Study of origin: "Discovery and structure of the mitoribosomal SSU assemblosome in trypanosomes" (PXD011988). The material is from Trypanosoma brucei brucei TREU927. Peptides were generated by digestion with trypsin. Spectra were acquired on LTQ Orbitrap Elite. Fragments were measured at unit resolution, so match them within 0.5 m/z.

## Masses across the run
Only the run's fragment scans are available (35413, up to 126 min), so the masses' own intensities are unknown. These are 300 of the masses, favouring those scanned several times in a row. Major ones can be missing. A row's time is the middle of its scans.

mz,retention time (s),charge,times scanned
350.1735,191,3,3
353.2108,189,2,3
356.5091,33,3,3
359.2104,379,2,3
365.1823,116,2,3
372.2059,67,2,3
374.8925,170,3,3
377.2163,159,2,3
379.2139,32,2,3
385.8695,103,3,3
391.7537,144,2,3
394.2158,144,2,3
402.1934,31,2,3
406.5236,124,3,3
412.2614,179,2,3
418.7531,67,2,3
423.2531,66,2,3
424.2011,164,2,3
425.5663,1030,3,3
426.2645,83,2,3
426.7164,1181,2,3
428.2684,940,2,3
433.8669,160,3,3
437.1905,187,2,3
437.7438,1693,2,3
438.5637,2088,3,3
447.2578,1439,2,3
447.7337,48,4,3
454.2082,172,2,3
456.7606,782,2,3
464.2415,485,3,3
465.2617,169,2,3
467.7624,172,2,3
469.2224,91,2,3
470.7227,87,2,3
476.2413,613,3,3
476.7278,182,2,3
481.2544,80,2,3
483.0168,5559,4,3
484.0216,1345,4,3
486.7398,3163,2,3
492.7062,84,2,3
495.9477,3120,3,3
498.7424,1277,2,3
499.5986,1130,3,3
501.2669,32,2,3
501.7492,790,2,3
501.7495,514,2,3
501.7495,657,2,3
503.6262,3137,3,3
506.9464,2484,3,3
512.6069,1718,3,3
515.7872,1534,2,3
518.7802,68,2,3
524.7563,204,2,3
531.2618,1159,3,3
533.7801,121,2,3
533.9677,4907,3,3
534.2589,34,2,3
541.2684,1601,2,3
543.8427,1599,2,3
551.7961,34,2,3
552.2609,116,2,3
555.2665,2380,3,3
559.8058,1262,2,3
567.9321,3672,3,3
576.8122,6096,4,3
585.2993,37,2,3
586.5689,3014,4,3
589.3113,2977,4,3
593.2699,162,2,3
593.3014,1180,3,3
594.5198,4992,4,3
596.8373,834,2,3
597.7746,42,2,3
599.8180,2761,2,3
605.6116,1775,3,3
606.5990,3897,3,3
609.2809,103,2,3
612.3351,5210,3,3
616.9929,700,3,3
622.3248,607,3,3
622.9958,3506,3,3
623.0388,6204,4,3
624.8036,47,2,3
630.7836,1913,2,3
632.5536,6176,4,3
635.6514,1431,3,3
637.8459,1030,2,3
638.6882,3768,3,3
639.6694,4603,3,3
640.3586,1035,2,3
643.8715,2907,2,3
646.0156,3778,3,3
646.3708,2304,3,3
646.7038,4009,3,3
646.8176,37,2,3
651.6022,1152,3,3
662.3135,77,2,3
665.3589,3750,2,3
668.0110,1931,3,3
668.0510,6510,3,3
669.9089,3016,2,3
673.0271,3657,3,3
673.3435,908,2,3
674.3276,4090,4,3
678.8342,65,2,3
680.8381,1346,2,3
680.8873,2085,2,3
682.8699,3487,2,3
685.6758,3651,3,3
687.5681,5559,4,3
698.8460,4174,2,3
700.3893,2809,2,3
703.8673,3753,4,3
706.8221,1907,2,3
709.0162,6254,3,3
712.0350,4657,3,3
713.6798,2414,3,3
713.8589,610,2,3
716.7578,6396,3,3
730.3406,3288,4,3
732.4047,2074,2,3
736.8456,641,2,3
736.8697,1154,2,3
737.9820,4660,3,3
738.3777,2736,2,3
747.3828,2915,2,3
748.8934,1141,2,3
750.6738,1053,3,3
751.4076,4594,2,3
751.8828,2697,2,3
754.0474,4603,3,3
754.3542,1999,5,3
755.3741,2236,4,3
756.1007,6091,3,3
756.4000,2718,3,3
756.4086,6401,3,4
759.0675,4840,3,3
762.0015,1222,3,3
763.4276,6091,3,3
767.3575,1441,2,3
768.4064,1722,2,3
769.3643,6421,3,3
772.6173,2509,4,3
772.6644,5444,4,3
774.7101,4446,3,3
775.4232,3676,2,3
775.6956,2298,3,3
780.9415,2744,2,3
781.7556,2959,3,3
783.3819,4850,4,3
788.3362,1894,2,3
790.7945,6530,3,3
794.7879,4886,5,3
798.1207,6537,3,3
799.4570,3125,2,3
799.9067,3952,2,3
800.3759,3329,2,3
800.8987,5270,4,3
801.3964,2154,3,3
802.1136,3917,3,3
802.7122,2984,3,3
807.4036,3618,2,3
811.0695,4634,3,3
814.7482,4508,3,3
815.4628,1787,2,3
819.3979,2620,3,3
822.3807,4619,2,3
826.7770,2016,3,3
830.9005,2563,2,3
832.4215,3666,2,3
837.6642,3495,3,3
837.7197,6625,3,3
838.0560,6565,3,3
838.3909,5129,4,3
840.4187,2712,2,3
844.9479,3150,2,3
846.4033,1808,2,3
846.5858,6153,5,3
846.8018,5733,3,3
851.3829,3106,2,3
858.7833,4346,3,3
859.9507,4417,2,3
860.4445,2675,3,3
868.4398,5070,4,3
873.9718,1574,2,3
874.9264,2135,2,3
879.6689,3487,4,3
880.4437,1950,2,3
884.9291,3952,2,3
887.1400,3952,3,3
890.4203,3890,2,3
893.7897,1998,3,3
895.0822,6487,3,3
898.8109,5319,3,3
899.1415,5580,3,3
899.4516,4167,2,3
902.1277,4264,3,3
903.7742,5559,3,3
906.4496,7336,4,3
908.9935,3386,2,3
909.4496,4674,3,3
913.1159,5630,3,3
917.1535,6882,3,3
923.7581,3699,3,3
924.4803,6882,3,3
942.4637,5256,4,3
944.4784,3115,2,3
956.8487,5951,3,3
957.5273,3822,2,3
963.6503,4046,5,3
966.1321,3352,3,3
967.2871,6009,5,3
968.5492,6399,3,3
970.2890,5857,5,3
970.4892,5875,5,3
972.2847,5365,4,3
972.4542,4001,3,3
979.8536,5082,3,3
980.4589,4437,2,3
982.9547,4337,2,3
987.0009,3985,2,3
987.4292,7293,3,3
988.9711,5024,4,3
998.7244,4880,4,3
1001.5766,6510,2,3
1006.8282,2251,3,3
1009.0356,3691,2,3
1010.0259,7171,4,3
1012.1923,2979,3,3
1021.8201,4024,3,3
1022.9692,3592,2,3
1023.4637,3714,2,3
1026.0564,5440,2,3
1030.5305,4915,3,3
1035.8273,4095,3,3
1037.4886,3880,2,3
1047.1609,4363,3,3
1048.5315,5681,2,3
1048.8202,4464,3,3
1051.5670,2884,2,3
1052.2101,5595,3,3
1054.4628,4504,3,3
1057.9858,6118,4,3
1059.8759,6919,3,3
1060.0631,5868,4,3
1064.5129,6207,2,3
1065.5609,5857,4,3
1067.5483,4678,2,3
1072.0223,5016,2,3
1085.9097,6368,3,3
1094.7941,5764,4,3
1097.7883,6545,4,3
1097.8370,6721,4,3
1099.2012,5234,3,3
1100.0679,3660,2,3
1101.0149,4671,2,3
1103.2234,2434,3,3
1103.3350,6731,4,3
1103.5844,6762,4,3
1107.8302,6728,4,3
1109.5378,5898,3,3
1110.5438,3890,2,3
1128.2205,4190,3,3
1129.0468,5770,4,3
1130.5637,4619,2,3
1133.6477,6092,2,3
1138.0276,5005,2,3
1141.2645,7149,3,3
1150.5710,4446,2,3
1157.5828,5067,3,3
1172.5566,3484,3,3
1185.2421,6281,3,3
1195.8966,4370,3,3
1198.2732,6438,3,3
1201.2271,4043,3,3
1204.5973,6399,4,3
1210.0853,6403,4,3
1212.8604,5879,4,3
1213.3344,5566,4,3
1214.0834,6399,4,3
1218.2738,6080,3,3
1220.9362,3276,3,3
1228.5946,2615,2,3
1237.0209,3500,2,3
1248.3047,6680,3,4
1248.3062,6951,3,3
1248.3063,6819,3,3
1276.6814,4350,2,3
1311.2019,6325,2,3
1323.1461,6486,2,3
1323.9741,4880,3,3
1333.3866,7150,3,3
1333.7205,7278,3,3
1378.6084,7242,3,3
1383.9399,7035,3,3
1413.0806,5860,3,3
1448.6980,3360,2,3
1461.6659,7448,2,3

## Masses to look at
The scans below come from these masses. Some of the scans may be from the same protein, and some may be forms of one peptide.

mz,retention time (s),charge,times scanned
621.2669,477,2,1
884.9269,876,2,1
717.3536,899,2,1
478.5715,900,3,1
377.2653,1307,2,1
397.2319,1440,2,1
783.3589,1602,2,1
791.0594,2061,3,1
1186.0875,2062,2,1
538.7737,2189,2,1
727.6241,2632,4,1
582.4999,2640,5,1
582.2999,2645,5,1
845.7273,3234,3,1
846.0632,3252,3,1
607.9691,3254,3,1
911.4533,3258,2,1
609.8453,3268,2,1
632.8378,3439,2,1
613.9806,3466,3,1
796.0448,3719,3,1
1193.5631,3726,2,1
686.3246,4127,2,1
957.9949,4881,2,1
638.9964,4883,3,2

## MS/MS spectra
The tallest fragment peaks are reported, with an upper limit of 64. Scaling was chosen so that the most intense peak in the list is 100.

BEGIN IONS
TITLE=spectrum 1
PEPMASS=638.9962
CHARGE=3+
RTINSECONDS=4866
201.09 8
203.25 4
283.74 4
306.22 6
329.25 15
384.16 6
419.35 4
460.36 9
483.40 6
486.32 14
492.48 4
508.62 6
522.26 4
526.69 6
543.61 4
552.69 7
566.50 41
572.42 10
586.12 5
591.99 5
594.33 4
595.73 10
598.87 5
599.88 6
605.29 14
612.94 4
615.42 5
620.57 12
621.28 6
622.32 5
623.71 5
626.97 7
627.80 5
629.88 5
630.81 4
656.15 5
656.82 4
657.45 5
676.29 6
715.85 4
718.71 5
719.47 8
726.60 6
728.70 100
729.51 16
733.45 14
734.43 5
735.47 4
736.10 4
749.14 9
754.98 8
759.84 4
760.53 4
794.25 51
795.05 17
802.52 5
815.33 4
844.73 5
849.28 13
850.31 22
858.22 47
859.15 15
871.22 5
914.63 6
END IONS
ID: AEQMPYVHLLQWLMR
Probability correct: 99%
Could also be: none close
Protein: Methyltransferase domain-containing protein (Tb10.70.5080, Q38BY6)
Peak annotations: 306.22 -> y2, 419.35 -> y3, 605.29 -> y4, 733.45 -> y5, 728.70 -> y11^2+, 486.32 -> y11^3+, 794.25 -> y12^2+, 858.22 -> y13^2+, 572.42 -> y13^3+, 201.09 -> b2, 329.25 -> b3, 460.36 -> b4, 591.99 -> b10^2+, 749.14 -> b12^2+, 734.43 -> y5 M+1

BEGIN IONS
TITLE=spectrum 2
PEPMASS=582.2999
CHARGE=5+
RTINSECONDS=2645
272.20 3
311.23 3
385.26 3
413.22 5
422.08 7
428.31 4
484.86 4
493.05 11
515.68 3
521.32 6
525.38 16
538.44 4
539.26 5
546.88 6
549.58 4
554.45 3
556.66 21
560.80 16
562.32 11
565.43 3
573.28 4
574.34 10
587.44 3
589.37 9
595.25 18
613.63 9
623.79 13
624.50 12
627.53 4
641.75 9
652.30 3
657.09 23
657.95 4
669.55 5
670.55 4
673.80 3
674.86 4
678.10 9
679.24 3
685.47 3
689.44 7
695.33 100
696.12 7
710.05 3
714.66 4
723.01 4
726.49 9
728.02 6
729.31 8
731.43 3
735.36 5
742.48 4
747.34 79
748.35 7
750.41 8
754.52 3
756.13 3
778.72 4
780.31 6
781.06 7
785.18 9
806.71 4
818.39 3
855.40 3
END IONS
ID: AGAQEVLGVDVSPHHLGNAEATLSEHLR
Probability correct: 90%
Could also be: none close
Protein: Methyltransferase domain-containing protein (Tb10.70.5080, Q38BY6)
Peak annotations: 641.75 -> y5, 657.09 -> y18^3+, 695.33 -> y19^3+, 747.34 -> y21^3+, 785.18 -> y22^3+, 556.66 -> b6, 669.55 -> b7, 726.49 -> b8

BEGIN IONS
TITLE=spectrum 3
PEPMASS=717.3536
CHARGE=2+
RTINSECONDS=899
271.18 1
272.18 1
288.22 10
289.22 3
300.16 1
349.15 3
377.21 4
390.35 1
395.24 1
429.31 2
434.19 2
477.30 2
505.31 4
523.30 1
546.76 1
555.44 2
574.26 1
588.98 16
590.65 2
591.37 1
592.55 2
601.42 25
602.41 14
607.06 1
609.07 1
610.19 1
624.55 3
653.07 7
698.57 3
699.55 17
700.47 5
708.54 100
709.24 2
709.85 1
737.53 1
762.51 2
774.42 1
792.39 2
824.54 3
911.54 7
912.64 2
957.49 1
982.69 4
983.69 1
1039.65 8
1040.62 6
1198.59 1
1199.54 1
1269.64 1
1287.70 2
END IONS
ID: EGAHGASSLFSTAAK
Probability correct: 99%
Could also be: none close
Protein: Methyltransferase domain-containing protein (Tb10.70.5080, Q38BY6)
Peak annotations: 289.22 -> y3, 390.35 -> y4, 477.30 -> y5, 824.54 -> y8, 911.54 -> y9, 982.69 -> y10, 1039.65 -> y11, 588.98 -> y12^2+, 653.07 -> y14^2+, 349.15 -> b8^2+, 957.49 -> b10, 377.21 -> b4-H2O, 434.19 -> b5-H2O, 505.31 -> b6-H2O, 792.39 -> b9-H2O, 708.54 -> parent-H2O^2+, 912.64 -> y9 M+1, 983.69 -> y10 M+1, 1040.62 -> y11 M+1

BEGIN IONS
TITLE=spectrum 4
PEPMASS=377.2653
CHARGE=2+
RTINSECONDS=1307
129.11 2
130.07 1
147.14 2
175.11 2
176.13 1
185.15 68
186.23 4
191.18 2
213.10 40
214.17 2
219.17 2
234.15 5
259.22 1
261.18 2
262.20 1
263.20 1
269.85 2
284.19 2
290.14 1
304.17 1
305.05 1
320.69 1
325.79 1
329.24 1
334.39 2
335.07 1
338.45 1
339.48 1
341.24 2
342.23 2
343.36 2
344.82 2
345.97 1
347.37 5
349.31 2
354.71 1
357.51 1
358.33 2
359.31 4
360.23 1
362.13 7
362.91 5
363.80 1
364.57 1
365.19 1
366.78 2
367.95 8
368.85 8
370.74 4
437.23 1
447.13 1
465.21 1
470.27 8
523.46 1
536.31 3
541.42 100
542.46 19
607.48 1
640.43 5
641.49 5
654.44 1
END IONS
ID: LVAPLIK
Probability correct: 90%
Could also be: none close
Protein: Methyltransferase domain-containing protein (Tb10.70.5080, Q38BY6)
Peak annotations: 470.27 -> y4, 541.42 -> y5, 640.43 -> y6, 213.10 -> b2, 284.19 -> b3, 129.11 -> y1-H2O, 185.15 -> a2, 542.46 -> y5 M+1

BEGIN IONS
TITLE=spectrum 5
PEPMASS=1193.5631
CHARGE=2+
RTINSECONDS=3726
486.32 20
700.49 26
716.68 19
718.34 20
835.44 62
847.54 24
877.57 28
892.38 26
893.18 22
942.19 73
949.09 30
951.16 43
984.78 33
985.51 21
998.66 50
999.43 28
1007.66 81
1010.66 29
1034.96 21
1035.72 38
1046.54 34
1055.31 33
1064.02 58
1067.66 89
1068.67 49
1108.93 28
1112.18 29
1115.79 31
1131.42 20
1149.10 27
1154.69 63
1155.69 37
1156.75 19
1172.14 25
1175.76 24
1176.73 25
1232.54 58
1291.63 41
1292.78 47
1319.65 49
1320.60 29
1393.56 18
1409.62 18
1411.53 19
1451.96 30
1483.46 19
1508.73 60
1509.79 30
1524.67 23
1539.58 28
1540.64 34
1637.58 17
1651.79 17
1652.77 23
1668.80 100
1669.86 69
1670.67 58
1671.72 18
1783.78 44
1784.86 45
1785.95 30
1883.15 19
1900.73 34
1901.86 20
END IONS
ID: LGFTALDC(cam)GC(cam)HSGYMTELLLK
Probability correct: 99%
Could also be: none close
Protein: Methyltransferase domain-containing protein (Tb10.70.5080, Q38BY6)
Peak annotations: 486.32 -> y4, 847.54 -> y7, 1010.66 -> y8, 1067.66 -> y9, 1154.69 -> y10, 1291.63 -> y11, 1508.73 -> y13, 1668.80 -> y14, 1783.78 -> y15, 892.38 -> y15^2+, 949.09 -> y16^2+, 984.78 -> y17^2+, 1034.96 -> y18^2+, 718.34 -> b7, 1232.54 -> b11, 1319.65 -> b12, 1539.58 -> b14, 1900.73 -> b17, 951.16 -> b17^2+, 1007.66 -> b18^2+, 1064.02 -> b19^2+, 1651.79 -> y14-NH3, 700.49 -> b7-H2O, 1652.77 -> b15-H2O, 1068.67 -> y9 M+1, 1155.69 -> y10 M+1, 1320.60 -> b12 M+1, 1509.79 -> y13 M+1, 1669.86 -> y14 M+1, 1784.86 -> y15 M+1, 1901.86 -> b17 M+1

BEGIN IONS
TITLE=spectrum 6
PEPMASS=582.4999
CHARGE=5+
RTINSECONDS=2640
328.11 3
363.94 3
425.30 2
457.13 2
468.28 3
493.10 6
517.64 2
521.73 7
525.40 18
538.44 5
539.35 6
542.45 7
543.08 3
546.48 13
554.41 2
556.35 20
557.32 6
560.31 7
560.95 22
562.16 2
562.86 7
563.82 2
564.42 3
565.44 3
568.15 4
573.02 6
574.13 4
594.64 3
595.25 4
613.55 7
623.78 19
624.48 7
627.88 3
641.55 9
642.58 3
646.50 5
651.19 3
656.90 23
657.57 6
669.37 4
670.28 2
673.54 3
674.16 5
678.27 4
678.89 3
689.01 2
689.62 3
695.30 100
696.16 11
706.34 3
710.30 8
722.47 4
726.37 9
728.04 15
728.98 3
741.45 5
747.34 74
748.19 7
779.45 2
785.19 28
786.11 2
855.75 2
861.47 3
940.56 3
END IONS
ID: AGAQEVLGVDVSPHHLGNAEATLSEHLR isolated at M+1
Probability correct: 85%
Could also be: AGAQEVLGVDVSPHHLGN(deam)AEATLSEHLR [10%]
Deamidation and a 13C precursor both add about 1 Da.
Protein: Methyltransferase domain-containing protein (Tb10.70.5080, Q38BY6)
Peak annotations (best match): 425.30 -> y3, 554.41 -> y4, 641.55 -> y5, 623.78 -> y17^3+, 656.90 -> y18^3+, 695.30 -> y19^3+, 747.34 -> y21^3+, 785.19 -> y22^3+, 328.11 -> b4, 457.13 -> b5, 556.35 -> b6, 669.37 -> b7, 726.37 -> b8, 940.56 -> b10, 557.32 -> b6 M+1, 642.58 -> y5 M+1, 670.28 -> b7 M+1

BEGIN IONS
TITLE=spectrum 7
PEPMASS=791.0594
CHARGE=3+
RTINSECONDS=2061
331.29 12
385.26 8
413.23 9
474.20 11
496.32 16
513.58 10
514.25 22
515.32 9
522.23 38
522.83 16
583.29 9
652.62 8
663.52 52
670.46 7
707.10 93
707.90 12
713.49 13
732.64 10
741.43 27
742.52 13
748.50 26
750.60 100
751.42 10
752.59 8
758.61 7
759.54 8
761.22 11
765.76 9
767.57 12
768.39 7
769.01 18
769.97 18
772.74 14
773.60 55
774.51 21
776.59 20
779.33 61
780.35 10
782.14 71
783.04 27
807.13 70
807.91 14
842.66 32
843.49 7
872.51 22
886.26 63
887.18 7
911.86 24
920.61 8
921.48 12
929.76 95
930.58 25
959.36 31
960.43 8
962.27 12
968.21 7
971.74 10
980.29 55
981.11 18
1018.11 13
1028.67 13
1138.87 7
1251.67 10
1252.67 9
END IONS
ID: (pyro)-QSTLTSSALSSPANHNQQVVYR
Probability correct: 90%
Could also be: none close
Protein: Methyltransferase domain-containing protein (Tb10.70.5080, Q38BY6)
Peak annotations: 522.23 -> y8^2+, 663.52 -> y11^2+, 707.10 -> y12^2+, 750.60 -> y13^2+, 807.13 -> y14^2+, 842.66 -> y15^2+, 886.26 -> y16^2+, 929.76 -> y17^2+, 980.29 -> y18^2+, 413.23 -> b4, 514.25 -> b5, 759.54 -> b8, 872.51 -> b9, 959.36 -> b10, 968.21 -> b19^2+, 920.61 -> y17-H2O^2+, 496.32 -> b5-H2O, 583.29 -> b6-H2O, 670.46 -> b7-H2O, 741.43 -> b8-H2O or y13-H2O^2+, 515.32 -> b5 M+1, 960.43 -> b10 M+1

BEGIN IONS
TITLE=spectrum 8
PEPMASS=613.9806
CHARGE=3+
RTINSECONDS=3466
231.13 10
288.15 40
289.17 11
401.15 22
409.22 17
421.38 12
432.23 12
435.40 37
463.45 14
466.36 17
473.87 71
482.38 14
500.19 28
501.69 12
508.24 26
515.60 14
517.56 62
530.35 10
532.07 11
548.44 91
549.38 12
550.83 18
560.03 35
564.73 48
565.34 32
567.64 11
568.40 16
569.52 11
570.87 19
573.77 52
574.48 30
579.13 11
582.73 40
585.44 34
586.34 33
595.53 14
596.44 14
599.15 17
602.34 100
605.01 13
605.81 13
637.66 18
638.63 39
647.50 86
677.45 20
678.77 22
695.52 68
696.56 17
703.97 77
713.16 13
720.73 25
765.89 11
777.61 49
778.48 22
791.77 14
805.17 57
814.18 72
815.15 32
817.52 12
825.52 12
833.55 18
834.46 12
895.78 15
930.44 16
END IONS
ID: NVVRDTDDFTEFLLR
Probability correct: 99%
Could also be: none close
Protein: Methyltransferase domain-containing protein (Tb10.70.5080, Q38BY6)
Peak annotations: 288.15 -> y2, 548.44 -> y4, 677.45 -> y5, 463.45 -> y7^2+, 814.18 -> y13^2+, 532.07 -> b9^2+, 582.73 -> b10^2+, 720.73 -> b12^2+, 833.55 -> b14^2+, 530.35 -> y4-H2O, 401.15 -> y3 or b7^2+, 549.38 -> y4 M+1

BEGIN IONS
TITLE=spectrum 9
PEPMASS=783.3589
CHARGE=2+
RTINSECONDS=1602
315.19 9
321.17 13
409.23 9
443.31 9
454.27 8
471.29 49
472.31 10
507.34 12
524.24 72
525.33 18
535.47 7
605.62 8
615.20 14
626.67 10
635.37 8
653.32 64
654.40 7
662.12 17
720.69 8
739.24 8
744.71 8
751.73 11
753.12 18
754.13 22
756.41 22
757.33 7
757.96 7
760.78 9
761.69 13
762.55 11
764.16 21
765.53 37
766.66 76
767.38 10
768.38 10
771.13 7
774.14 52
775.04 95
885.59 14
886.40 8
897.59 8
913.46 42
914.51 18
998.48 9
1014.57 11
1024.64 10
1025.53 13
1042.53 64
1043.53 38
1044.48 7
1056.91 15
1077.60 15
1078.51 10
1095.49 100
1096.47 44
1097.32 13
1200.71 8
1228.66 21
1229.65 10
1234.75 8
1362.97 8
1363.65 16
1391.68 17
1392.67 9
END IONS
ID: WGARPSEEEWYR
Probability correct: 99%
Could also be: none close
Protein: Methyltransferase domain-containing protein (Tb10.70.5080, Q38BY6)
Peak annotations: 524.24 -> y3, 653.32 -> y4, 998.48 -> y7, 1095.49 -> y8, 662.12 -> y10^2+, 315.19 -> b3, 471.29 -> b4, 913.46 -> b8, 1042.53 -> b9, 1228.66 -> b10, 1391.68 -> b11, 321.17 -> y2-NH3, 507.34 -> y3-NH3, 635.37 -> y4-H2O, 1077.60 -> y8-H2O, 454.27 -> b4-NH3, 767.38 -> b7-NH3, 1025.53 -> b9-NH3, 443.31 -> a4, 756.41 -> a7, 1363.65 -> a11, 774.14 -> parent-H2O^2+, 472.31 -> b4 M+1, 525.33 -> y3 M+1, 654.40 -> y4 M+1, 914.51 -> b8 M+1, 1043.53 -> b9 M+1, 1096.47 -> y8 M+1, 1229.65 -> b10 M+1, 1392.67 -> b11 M+1

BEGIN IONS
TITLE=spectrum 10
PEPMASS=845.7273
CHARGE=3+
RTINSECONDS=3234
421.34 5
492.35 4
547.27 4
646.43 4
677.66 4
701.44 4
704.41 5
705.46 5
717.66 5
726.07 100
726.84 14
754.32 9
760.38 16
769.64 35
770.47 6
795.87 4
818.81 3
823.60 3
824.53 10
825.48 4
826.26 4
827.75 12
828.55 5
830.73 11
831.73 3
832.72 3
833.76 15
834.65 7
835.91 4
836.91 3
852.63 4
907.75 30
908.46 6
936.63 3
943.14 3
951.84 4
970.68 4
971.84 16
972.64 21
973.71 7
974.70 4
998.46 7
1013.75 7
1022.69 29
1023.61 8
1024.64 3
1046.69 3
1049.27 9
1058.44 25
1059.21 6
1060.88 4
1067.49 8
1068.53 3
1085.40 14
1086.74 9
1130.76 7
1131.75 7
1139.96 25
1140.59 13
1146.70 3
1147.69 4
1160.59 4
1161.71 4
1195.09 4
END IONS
ID: AWYATEEFSPPSWHTVVGNSNR
Probability correct: 99%
Could also be: none close
Protein: Methyltransferase domain-containing protein (Tb10.70.5080, Q38BY6)
Peak annotations: 547.27 -> y5, 646.43 -> y6, 726.07 -> y13^2+, 769.64 -> y14^2+, 907.75 -> y16^2+, 971.84 -> y17^2+, 1022.69 -> y18^2+, 1058.44 -> y19^2+, 1139.96 -> y20^2+, 998.46 -> b8, 1085.40 -> b9, 1049.27 -> y19-H2O^2+, 1067.49 -> b9-H2O, 760.38 -> y20^3+ or y14-H2O^2+, 1068.53 -> b9-H2O M+1

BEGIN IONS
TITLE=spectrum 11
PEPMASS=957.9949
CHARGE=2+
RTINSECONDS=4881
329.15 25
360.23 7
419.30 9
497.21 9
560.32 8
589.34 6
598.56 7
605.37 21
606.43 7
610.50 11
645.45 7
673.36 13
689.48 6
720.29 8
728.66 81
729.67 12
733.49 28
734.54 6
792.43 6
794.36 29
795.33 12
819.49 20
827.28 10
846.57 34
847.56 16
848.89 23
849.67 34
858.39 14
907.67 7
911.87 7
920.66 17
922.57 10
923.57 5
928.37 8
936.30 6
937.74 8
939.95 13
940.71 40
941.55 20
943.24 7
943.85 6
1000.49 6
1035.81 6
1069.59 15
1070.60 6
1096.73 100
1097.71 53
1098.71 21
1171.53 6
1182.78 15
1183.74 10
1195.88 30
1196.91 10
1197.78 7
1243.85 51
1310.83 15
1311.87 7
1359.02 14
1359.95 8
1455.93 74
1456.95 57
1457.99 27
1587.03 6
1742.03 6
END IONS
The same neutral mass as scan 1, at another charge and at about the same time. The peaks in common include scan 1's b3, y3, y4, y5, y11^2+, y12^2+ and y13^2+.
ID: AEQMPYVHLLQWLMR
Probability correct: 90%
Could also be: none close
Protein: Methyltransferase domain-containing protein (Tb10.70.5080, Q38BY6)
Peak annotations: 419.30 -> y3, 605.37 -> y4, 733.49 -> y5, 846.57 -> y6, 1096.73 -> y8, 1195.88 -> y9, 598.56 -> y9^2+, 1359.02 -> y10, 1455.93 -> y11, 728.66 -> y11^2+, 1587.03 -> y12, 794.36 -> y12^2+, 858.39 -> y13^2+, 922.57 -> y14^2+, 329.15 -> b3, 720.29 -> b6, 819.49 -> b7, 1069.59 -> b9, 1182.78 -> b10, 1310.83 -> b11, 606.43 -> y4 M+1, 734.54 -> y5 M+1, 847.56 -> y6 M+1, 1070.60 -> b9 M+1, 1097.71 -> y8 M+1, 1183.74 -> b10 M+1, 1196.91 -> y9 M+1, 1311.87 -> b11 M+1, 1359.95 -> y10 M+1, 1456.95 -> y11 M+1

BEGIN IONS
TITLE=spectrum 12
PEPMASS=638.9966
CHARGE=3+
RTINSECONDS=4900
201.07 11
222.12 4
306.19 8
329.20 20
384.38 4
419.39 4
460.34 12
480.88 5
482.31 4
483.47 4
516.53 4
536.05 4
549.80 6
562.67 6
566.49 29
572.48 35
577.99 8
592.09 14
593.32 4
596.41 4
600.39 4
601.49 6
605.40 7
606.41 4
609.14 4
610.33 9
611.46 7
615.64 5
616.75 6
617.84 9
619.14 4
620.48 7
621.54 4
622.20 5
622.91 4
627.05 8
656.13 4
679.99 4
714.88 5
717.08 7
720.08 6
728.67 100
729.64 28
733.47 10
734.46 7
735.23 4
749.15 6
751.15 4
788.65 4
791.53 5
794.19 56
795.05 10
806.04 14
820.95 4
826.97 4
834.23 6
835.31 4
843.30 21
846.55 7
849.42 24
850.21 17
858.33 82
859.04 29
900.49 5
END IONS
Same precursor as scan 1. The peaks in common include that scan's y2, y3, y4, y5, y11^2+, y12^2+, y13^2+ and y13^3+.
ID: AEQMPYVHLLQWLMR
Probability correct: 99%
Could also be: none close
Protein: Methyltransferase domain-containing protein (Tb10.70.5080, Q38BY6)
Peak annotations: 306.19 -> y2, 419.39 -> y3, 605.40 -> y4, 733.47 -> y5, 846.55 -> y6, 679.99 -> y10^2+, 728.67 -> y11^2+, 794.19 -> y12^2+, 858.33 -> y13^2+, 572.48 -> y13^3+, 201.07 -> b2, 329.20 -> b3, 460.34 -> b4, 592.09 -> b10^2+

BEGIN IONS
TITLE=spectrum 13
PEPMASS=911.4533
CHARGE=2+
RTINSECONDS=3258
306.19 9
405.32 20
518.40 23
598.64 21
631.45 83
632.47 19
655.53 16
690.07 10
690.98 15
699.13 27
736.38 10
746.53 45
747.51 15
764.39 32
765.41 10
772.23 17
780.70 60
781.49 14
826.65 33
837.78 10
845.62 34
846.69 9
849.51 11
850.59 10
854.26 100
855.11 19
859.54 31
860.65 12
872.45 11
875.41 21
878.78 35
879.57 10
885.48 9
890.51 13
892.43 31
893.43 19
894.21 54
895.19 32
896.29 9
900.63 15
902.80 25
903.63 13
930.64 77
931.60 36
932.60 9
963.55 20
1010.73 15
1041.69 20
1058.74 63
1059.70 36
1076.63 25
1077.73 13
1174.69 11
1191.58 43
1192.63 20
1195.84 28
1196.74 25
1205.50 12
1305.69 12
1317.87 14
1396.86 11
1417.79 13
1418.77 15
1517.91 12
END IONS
ID: DFYSNHQAIDLIVMR
Probability correct: 99%
Could also be: none close
Protein: Methyltransferase domain-containing protein (Tb10.70.5080, Q38BY6)
Peak annotations: 306.19 -> y2, 405.32 -> y3, 518.40 -> y4, 631.45 -> y5, 746.53 -> y6, 859.54 -> y7, 930.64 -> y8, 1058.74 -> y9, 1195.84 -> y10, 598.64 -> y10^2+, 655.53 -> y11^2+, 1396.86 -> y12, 699.13 -> y12^2+, 780.70 -> y13^2+, 854.26 -> y14^2+, 764.39 -> b6, 892.43 -> b7, 963.55 -> b8, 1076.63 -> b9, 1191.58 -> b10, 1417.79 -> b12, 1041.69 -> y9-NH3, 875.41 -> b7-NH3, 736.38 -> a6, 902.80 -> parent-H2O^2+, 632.47 -> y5 M+1, 747.51 -> y6 M+1, 765.41 -> b6 M+1, 860.65 -> y7 M+1, 893.43 -> b7 M+1, 931.60 -> y8 M+1, 1059.70 -> y9 M+1, 1077.73 -> b9 M+1, 1192.63 -> b10 M+1, 1196.74 -> y10 M+1

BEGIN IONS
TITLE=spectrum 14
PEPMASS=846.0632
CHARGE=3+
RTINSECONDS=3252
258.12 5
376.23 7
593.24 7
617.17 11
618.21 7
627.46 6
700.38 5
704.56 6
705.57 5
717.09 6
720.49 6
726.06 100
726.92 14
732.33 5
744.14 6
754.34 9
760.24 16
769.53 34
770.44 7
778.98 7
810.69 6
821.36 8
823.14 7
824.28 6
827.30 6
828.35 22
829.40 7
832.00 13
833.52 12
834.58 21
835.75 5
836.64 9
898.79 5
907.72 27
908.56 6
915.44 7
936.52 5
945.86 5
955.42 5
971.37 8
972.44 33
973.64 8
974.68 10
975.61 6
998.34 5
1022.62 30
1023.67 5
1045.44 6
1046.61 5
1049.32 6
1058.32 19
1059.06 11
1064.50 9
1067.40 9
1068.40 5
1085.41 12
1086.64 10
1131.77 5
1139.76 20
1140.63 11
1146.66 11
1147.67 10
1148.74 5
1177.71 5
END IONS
ID: AWYATEEFSPPSWHTVVGNSNR isolated at M+1
Probability correct: 90%
Could also be: none close
Protein: Methyltransferase domain-containing protein (Tb10.70.5080, Q38BY6)
Peak annotations: 376.23 -> y3, 726.06 -> y13^2+, 769.53 -> y14^2+, 907.72 -> y16^2+, 972.44 -> y17^2+, 1022.62 -> y18^2+, 1058.32 -> y19^2+, 1139.76 -> y20^2+, 258.12 -> b2, 593.24 -> b5, 998.34 -> b8, 1085.41 -> b9, 828.35 -> y8-H2O, 1067.40 -> b9-H2O, 836.64 -> b14-H2O^2+, 760.24 -> y20^3+ or y14-H2O^2+, 1068.40 -> b9-H2O M+1

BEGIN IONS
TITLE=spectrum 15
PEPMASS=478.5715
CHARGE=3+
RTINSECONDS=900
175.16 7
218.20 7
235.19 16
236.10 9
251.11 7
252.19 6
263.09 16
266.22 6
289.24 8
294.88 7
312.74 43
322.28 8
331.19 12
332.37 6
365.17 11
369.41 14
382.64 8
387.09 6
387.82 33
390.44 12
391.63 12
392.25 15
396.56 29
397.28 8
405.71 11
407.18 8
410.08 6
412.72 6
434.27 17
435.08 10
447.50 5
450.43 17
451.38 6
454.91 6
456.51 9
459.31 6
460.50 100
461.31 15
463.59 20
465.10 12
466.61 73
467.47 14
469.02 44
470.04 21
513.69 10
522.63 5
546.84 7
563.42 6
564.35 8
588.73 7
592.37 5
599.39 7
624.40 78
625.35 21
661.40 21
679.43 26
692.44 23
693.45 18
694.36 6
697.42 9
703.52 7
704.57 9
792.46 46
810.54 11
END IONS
The same neutral mass as scan 3, in a different charge state and at about the same time. Shared peaks include that scan's y3, y4 and y12^2+.
ID: EGAHGASSLFSTAAK
Probability correct: 99%
Could also be: none close
Protein: Methyltransferase domain-containing protein (Tb10.70.5080, Q38BY6)
Peak annotations: 218.20 -> y2, 289.24 -> y3, 390.44 -> y4, 312.74 -> y6^2+, 369.41 -> y7^2+, 412.72 -> y8^2+, 456.51 -> y9^2+, 588.73 -> y12^2+, 697.42 -> b8, 810.54 -> b9, 405.71 -> b9^2+, 459.31 -> y5-H2O, 434.27 -> b5-H2O, 513.69 -> b11-H2O^2+, 624.40 -> y6 or y13^2+

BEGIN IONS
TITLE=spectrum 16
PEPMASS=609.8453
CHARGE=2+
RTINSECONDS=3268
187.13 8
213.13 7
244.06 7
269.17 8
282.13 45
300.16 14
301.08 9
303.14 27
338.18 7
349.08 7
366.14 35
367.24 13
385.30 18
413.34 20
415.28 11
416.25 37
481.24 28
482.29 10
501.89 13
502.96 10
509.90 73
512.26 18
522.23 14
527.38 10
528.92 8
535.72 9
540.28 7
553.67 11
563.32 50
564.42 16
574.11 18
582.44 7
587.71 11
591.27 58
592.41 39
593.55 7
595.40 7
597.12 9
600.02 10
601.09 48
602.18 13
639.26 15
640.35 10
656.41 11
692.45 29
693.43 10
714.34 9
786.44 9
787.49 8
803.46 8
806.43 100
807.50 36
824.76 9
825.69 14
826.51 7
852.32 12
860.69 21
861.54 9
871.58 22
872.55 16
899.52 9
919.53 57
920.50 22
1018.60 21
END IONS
ID: LSVLNEFLQR
Probability correct: 99%
Could also be: none close
Protein: Methyltransferase domain-containing protein (Tb10.70.5080, Q38BY6)
Peak annotations: 303.14 -> y2, 416.25 -> y3, 563.32 -> y4, 692.45 -> y5, 806.43 -> y6, 919.53 -> y7, 1018.60 -> y8, 509.90 -> y8^2+, 300.16 -> b3, 413.34 -> b4, 527.38 -> b5, 656.41 -> b6, 803.46 -> b7, 282.13 -> b3-H2O, 639.26 -> b6-NH3, 786.44 -> b7-NH3, 899.52 -> b8-NH3, 385.30 -> a4, 601.09 -> parent-H2O^2+, 564.42 -> y4 M+1, 693.43 -> y5 M+1, 807.50 -> y6 M+1, 920.50 -> y7 M+1

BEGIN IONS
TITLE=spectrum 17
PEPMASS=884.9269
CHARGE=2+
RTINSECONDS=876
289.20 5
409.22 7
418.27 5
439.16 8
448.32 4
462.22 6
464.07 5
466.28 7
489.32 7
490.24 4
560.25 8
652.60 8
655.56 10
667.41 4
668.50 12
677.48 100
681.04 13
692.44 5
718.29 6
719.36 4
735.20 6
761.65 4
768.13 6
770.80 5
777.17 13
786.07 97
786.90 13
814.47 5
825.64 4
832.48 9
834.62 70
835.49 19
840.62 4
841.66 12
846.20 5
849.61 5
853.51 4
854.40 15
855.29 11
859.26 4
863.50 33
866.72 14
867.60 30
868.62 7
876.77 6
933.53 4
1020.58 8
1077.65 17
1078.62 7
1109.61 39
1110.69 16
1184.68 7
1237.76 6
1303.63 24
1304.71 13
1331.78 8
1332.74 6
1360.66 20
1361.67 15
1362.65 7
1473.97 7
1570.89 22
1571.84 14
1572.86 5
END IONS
ID: TPPLGPEGSTNSAAAENR
Probability correct: 99%
Could also be: none close
Protein: Methyltransferase domain-containing protein (Tb10.70.5080, Q38BY6)
Peak annotations: 289.20 -> y2, 418.27 -> y3, 489.32 -> y4, 560.25 -> y5, 718.29 -> y7, 832.48 -> y8, 933.53 -> y9, 1020.58 -> y10, 1077.65 -> y11, 1303.63 -> y13, 652.60 -> y13^2+, 1360.66 -> y14, 681.04 -> y14^2+, 1570.89 -> y16, 786.07 -> y16^2+, 834.62 -> y17^2+, 409.22 -> b4, 466.28 -> b5, 692.44 -> b7, 814.47 -> y8-H2O, 777.17 -> y16-H2O^2+, 448.32 -> b5-H2O, 1078.62 -> y11 M+1, 1304.71 -> y13 M+1, 1361.67 -> y14 M+1, 1571.84 -> y16 M+1

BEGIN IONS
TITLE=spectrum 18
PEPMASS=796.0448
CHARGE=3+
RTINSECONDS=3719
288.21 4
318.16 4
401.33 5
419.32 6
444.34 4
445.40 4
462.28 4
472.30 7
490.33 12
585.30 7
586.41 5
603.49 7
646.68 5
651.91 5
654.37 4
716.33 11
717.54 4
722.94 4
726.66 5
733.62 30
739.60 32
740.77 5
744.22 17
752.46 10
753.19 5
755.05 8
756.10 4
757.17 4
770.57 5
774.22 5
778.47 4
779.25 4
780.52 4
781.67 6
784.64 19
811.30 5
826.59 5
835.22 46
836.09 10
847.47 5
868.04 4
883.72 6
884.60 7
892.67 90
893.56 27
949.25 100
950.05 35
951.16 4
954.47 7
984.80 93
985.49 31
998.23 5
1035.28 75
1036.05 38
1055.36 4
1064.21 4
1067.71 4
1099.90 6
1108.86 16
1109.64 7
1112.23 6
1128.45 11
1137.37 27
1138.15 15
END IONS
The same neutral mass as scan 5, in a different charge state and at about the same time. Shared peaks include that scan's b19^2+, y7, y9, y15^2+, y16^2+, y17^2+ and y18^2+.
ID: LGFTALDC(cam)GC(cam)HSGYMTELLLK
Probability correct: 99%
Could also be: none close
Protein: Methyltransferase domain-containing protein (Tb10.70.5080, Q38BY6)
Peak annotations: 716.33 -> y6, 847.47 -> y7, 1067.71 -> y9, 755.05 -> y13^2+, 835.22 -> y14^2+, 892.67 -> y15^2+, 949.25 -> y16^2+, 984.80 -> y17^2+, 1035.28 -> y18^2+, 1108.86 -> y19^2+, 739.60 -> y19^3+, 1137.37 -> y20^2+, 318.16 -> b3, 419.32 -> b4, 490.33 -> b5, 603.49 -> b6, 770.57 -> b14^2+, 1064.21 -> b19^2+, 752.46 -> y20-H2O^3+, 472.30 -> b5-H2O, 585.30 -> b6-H2O, 1128.45 -> y20-H2O^2+ or y20-NH3^2+

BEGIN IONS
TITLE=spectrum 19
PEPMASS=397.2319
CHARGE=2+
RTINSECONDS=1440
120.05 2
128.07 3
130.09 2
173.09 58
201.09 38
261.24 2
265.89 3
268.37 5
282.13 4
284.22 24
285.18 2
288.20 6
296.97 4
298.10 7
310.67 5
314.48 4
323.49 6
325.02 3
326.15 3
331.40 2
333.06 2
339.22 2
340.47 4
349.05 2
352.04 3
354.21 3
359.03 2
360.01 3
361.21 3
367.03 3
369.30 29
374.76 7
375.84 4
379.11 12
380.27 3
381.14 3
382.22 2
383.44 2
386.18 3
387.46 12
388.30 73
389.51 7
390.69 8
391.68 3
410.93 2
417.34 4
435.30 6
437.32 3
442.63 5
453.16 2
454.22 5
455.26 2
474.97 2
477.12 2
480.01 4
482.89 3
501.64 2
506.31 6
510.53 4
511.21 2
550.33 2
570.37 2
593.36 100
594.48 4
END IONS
ID: unknown

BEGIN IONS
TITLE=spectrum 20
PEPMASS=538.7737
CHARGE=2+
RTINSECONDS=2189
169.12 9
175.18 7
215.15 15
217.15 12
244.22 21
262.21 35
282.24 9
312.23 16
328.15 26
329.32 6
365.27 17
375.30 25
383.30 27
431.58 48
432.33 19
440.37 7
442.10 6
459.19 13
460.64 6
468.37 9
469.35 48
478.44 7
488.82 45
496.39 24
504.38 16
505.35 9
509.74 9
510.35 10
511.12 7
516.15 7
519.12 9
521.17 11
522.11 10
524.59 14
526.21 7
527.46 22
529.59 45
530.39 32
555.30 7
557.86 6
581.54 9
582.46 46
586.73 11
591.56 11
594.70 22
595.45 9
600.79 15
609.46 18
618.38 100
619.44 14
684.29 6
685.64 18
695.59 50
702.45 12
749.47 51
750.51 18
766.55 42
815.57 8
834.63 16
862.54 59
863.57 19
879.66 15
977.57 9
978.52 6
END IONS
ID: VDLMNELSR
Probability correct: 99%
Could also be: none close
Protein: Methyltransferase domain-containing protein (Tb10.70.5080, Q38BY6)
Peak annotations: 175.18 -> y1, 262.21 -> y2, 375.30 -> y3, 504.38 -> y4, 618.38 -> y5, 749.47 -> y6, 862.54 -> y7, 977.57 -> y8, 215.15 -> b2, 328.15 -> b3, 459.19 -> b4, 702.45 -> b6, 815.57 -> b7, 244.22 -> y2-H2O, 555.30 -> b5-H2O, 684.29 -> b6-H2O, 529.59 -> parent-H2O^2+, 619.44 -> y5 M+1, 750.51 -> y6 M+1, 863.57 -> y7 M+1, 978.52 -> y8 M+1

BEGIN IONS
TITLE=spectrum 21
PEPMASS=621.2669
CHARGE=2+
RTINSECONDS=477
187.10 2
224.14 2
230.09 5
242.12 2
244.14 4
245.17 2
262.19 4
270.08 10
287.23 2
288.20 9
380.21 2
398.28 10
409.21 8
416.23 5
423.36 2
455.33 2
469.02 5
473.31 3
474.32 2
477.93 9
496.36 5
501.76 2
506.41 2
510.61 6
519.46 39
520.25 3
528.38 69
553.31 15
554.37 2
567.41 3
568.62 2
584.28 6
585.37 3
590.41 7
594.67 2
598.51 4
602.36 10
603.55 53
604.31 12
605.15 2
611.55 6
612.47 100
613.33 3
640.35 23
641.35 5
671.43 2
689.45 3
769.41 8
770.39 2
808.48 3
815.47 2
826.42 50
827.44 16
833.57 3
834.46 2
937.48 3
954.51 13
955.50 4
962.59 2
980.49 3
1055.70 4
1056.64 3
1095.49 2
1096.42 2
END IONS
ID: DATQGESGSFDK
Probability correct: 99%
Could also be: none close
Protein: Methyltransferase domain-containing protein (Tb10.70.5080, Q38BY6)
Peak annotations: 262.19 -> y2, 409.21 -> y3, 496.36 -> y4, 553.31 -> y5, 640.35 -> y6, 769.41 -> y7, 826.42 -> y8, 954.51 -> y9, 477.93 -> y9^2+, 528.38 -> y10^2+, 187.10 -> b2, 288.20 -> b3, 416.23 -> b4, 473.31 -> b5, 602.36 -> b6, 689.45 -> b7, 980.49 -> b10, 1095.49 -> b11, 244.14 -> y2-H2O, 808.48 -> y8-H2O, 937.48 -> y9-NH3, 519.46 -> y10-H2O^2+, 270.08 -> b3-H2O, 398.28 -> b4-H2O, 455.33 -> b5-H2O, 584.28 -> b6-H2O, 815.47 -> b9-H2O, 612.47 -> parent-H2O^2+, 554.37 -> y5 M+1, 641.35 -> y6 M+1, 770.39 -> y7 M+1, 827.44 -> y8 M+1, 955.50 -> y9 M+1

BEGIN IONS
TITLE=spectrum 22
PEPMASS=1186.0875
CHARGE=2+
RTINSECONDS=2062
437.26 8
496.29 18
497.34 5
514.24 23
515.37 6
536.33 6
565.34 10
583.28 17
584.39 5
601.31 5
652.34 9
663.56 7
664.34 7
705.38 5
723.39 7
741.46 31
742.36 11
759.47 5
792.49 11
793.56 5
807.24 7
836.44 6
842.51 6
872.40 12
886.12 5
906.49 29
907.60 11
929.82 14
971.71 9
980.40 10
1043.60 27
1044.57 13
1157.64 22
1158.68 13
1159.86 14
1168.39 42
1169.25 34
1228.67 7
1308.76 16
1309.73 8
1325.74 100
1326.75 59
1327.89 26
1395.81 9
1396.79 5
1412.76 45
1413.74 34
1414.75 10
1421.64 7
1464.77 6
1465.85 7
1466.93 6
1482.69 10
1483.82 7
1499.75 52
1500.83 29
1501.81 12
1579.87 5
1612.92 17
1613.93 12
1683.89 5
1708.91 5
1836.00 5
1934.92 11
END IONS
Same neutral mass as scan 7, in a different charge state and at about the same time. Shared peaks include that scan's b8, b9, y11^2+, y14^2+, y15^2+, y16^2+, y17^2+ and y18^2+.
ID: (pyro)-QSTLTSSALSSPANHNQQVVYR
Probability correct: 99%
Could also be: none close
Protein: Methyltransferase domain-containing protein (Tb10.70.5080, Q38BY6)
Peak annotations: 437.26 -> y3, 536.33 -> y4, 664.34 -> y5, 792.49 -> y6, 906.49 -> y7, 1043.60 -> y8, 1157.64 -> y9, 1228.67 -> y10, 1325.74 -> y11, 663.56 -> y11^2+, 1412.76 -> y12, 1499.75 -> y13, 1612.92 -> y14, 807.24 -> y14^2+, 1683.89 -> y15, 842.51 -> y15^2+, 886.12 -> y16^2+, 929.82 -> y17^2+, 980.40 -> y18^2+, 514.24 -> b5, 601.31 -> b6, 759.47 -> b8, 872.40 -> b9, 1465.85 -> b15, 1579.87 -> b16, 1836.00 -> b18, 1934.92 -> b19, 1308.76 -> y11-NH3, 1395.81 -> y12-NH3, 1482.69 -> y13-NH3, 496.29 -> b5-H2O, 583.28 -> b6-H2O, 741.46 -> b8-H2O or y13-H2O^2+, 515.37 -> b5 M+1, 793.56 -> y6 M+1, 907.60 -> y7 M+1, 1044.57 -> y8 M+1, 1158.68 -> y9 M+1, 1309.73 -> y11-NH3 M+1, 1326.75 -> y11 M+1, 1396.79 -> y12-NH3 M+1, 1413.74 -> y12 M+1, 1466.93 -> b15 M+1, 1483.82 -> y13-NH3 M+1, 1500.83 -> y13 M+1, 1613.93 -> y14 M+1

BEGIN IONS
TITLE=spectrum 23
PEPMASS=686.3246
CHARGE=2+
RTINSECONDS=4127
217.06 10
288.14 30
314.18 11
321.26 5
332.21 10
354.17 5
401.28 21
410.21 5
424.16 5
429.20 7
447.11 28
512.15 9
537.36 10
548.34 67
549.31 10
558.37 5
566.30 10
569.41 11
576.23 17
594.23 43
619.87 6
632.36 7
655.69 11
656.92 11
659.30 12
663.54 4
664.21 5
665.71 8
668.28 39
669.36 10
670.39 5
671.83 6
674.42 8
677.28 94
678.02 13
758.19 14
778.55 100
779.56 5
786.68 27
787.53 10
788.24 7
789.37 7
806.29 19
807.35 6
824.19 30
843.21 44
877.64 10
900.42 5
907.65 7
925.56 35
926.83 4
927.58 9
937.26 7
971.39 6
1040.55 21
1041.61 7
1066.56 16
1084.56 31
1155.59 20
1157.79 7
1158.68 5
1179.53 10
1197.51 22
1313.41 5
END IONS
ID: DTDDFTEFLLR
Probability correct: 99%
Could also be: none close
Protein: Methyltransferase domain-containing protein (Tb10.70.5080, Q38BY6)
Peak annotations: 288.14 -> y2, 401.28 -> y3, 548.34 -> y4, 778.55 -> y6, 925.56 -> y7, 1040.55 -> y8, 1155.59 -> y9, 217.06 -> b2, 332.21 -> b3, 447.11 -> b4, 594.23 -> b5, 824.19 -> b7, 971.39 -> b8, 1084.56 -> b9, 1197.51 -> b10, 659.30 -> y5-H2O, 907.65 -> y7-H2O, 569.41 -> y9-H2O^2+, 619.87 -> y10-H2O^2+, 314.18 -> b3-H2O, 429.20 -> b4-H2O, 576.23 -> b5-H2O, 806.29 -> b7-H2O, 1179.53 -> b10-H2O, 549.31 -> y4 M+1, 779.56 -> y6 M+1, 807.35 -> b7-H2O M+1, 1041.61 -> y8 M+1

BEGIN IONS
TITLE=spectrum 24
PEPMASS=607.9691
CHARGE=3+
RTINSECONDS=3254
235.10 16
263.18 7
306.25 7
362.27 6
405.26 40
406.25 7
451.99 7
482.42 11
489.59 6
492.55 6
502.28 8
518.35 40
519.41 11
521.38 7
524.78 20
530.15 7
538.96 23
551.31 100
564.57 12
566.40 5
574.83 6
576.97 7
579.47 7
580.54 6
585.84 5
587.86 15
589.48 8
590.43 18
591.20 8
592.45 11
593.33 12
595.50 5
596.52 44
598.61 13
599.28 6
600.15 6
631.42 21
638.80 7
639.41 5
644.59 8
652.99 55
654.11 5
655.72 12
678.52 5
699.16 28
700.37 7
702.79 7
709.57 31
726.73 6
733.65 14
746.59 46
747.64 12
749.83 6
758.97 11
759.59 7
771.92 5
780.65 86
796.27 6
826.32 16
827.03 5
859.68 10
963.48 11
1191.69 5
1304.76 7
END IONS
The same neutral mass as scan 13, at another charge and at about the same time. The peaks in common include that scan's y4, y5, y6, y7, y10^2+, y11^2+, y12^2+ and y13^2+.
ID: DFYSNHQAIDLIVMR
Probability correct: 99%
Could also be: none close
Protein: Methyltransferase domain-containing protein (Tb10.70.5080, Q38BY6)
Peak annotations: 306.25 -> y2, 405.26 -> y3, 518.35 -> y4, 631.42 -> y5, 746.59 -> y6, 859.68 -> y7, 598.61 -> y10^2+, 655.72 -> y11^2+, 699.16 -> y12^2+, 780.65 -> y13^2+, 263.18 -> b2, 963.48 -> b8, 482.42 -> b8^2+, 538.96 -> b9^2+, 596.52 -> b10^2+, 1304.76 -> b11, 652.99 -> b11^2+, 709.57 -> b12^2+, 758.97 -> b13^2+, 589.48 -> y10-H2O^2+, 235.10 -> a2, 599.28 -> a5, 406.25 -> y3 M+1, 519.41 -> y4 M+1, 747.64 -> y6 M+1

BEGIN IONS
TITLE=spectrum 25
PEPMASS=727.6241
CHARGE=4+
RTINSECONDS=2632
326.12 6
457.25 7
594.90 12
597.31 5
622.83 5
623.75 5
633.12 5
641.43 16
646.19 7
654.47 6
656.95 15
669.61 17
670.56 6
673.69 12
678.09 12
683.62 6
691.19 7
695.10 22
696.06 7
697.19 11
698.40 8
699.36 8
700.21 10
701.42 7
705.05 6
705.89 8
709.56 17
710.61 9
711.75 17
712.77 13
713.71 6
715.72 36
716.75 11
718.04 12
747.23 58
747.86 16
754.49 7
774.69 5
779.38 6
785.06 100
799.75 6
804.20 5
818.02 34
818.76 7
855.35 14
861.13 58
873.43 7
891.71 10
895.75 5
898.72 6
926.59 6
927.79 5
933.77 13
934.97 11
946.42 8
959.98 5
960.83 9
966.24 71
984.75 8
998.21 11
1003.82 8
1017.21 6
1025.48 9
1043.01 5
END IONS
Same neutral mass as scan 2, in a different charge state and at about the same time. Shared peaks include scan 2's b7, y5, y18^3+, y21^3+ and y22^3+.
ID: AGAQEVLGVDVSPHHLGNAEATLSEHLR
Probability correct: 95%
Could also be: none close
Protein: Methyltransferase domain-containing protein (Tb10.70.5080, Q38BY6)
Peak annotations: 641.43 -> y5, 754.49 -> y6, 855.35 -> y7, 926.59 -> y8, 705.89 -> y13^2+, 774.69 -> y14^2+, 984.75 -> y18^2+, 656.95 -> y18^3+, 747.23 -> y21^3+, 785.06 -> y22^3+, 818.02 -> y23^3+, 861.13 -> y24^3+, 457.25 -> b5, 669.61 -> b7, 594.90 -> y16^3+ or b18^3+, 891.71 -> y16^2+ or b18^2+, 670.56 -> b7 M+1

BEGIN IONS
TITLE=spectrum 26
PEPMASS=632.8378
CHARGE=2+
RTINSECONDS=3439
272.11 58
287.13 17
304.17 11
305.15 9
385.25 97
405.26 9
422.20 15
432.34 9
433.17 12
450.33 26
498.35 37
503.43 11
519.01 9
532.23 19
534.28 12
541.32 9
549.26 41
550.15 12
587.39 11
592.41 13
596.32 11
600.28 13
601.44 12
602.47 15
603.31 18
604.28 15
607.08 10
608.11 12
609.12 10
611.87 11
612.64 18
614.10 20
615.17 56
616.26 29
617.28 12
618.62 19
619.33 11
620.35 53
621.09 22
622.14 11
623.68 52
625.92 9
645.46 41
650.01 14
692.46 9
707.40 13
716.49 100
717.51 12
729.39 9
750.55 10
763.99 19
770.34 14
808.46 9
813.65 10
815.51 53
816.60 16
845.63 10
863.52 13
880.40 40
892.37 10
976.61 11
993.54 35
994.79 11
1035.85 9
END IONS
ID: DNGYVAFILPR
Probability correct: 99%
Could also be: none close
Protein: Methyltransferase domain-containing protein (Tb10.70.5080, Q38BY6)
Peak annotations: 272.11 -> y2, 385.25 -> y3, 498.35 -> y4, 645.46 -> y5, 716.49 -> y6, 815.51 -> y7, 287.13 -> b3, 450.33 -> b4, 549.26 -> b5, 620.35 -> b6, 880.40 -> b8, 993.54 -> b9, 433.17 -> b4-NH3, 532.23 -> b5-NH3, 603.31 -> b6-NH3, 422.20 -> a4, 623.68 -> parent-H2O^2+, 550.15 -> b5 M+1, 717.51 -> y6 M+1, 816.60 -> y7 M+1

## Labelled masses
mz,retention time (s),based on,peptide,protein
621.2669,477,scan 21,DATQGESGSFDK,Methyltransferase domain-containing protein (Q38BY6)
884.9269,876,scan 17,TPPLGPEGSTNSAAAENR,Methyltransferase domain-containing protein (Q38BY6)
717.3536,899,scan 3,EGAHGASSLFSTAAK,Methyltransferase domain-containing protein (Q38BY6)
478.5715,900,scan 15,EGAHGASSLFSTAAK,Methyltransferase domain-containing protein (Q38BY6)
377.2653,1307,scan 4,LVAPLIK,Methyltransferase domain-containing protein (Q38BY6)
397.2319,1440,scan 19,unknown,-
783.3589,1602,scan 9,WGARPSEEEWYR,Methyltransferase domain-containing protein (Q38BY6)
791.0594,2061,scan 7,(pyro)-QSTLTSSALSSPANHNQQVVYR,Methyltransferase domain-containing protein (Q38BY6)
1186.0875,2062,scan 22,(pyro)-QSTLTSSALSSPANHNQQVVYR,Methyltransferase domain-containing protein (Q38BY6)
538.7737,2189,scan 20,VDLMNELSR,Methyltransferase domain-containing protein (Q38BY6)
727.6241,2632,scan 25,AGAQEVLGVDVSPHHLGNAEATLSEHLR,Methyltransferase domain-containing protein (Q38BY6)
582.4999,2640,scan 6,AGAQEVLGVDVSPHHLGNAEATLSEHLR isolated at M+1,Methyltransferase domain-containing protein (Q38BY6)
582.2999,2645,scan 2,AGAQEVLGVDVSPHHLGNAEATLSEHLR,Methyltransferase domain-containing protein (Q38BY6)
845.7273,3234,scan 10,AWYATEEFSPPSWHTVVGNSNR,Methyltransferase domain-containing protein (Q38BY6)
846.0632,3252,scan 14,AWYATEEFSPPSWHTVVGNSNR isolated at M+1,Methyltransferase domain-containing protein (Q38BY6)
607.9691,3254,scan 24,DFYSNHQAIDLIVMR,Methyltransferase domain-containing protein (Q38BY6)
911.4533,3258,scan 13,DFYSNHQAIDLIVMR,Methyltransferase domain-containing protein (Q38BY6)
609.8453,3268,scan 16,LSVLNEFLQR,Methyltransferase domain-containing protein (Q38BY6)
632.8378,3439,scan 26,DNGYVAFILPR,Methyltransferase domain-containing protein (Q38BY6)
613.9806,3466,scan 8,NVVRDTDDFTEFLLR,Methyltransferase domain-containing protein (Q38BY6)
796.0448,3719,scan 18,LGFTALDC(cam)GC(cam)HSGYMTELLLK,Methyltransferase domain-containing protein (Q38BY6)
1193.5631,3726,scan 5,LGFTALDC(cam)GC(cam)HSGYMTELLLK,Methyltransferase domain-containing protein (Q38BY6)
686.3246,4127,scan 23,DTDDFTEFLLR,Methyltransferase domain-containing protein (Q38BY6)
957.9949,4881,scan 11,AEQMPYVHLLQWLMR,Methyltransferase domain-containing protein (Q38BY6)
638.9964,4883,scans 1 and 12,AEQMPYVHLLQWLMR,Methyltransferase domain-containing protein (Q38BY6)

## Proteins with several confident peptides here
- Scans 1, 2, 3, 4, 5, 6, 7, 8, 9, 10, 11, 12, 13, 14, 15, 16, 17, 18, 20, 21, 22, 23, 24, 25 and 26: 16 peptides of Methyltransferase domain-containing protein (Tb10.70.5080, Q38BY6). These scans cover residues 40-61, 134-148, 211-222, 240-254, 268-282, 288-358, 390-407, 475-484, 512-529, 621-635, 745-756 and 796-804 of its 811 residues.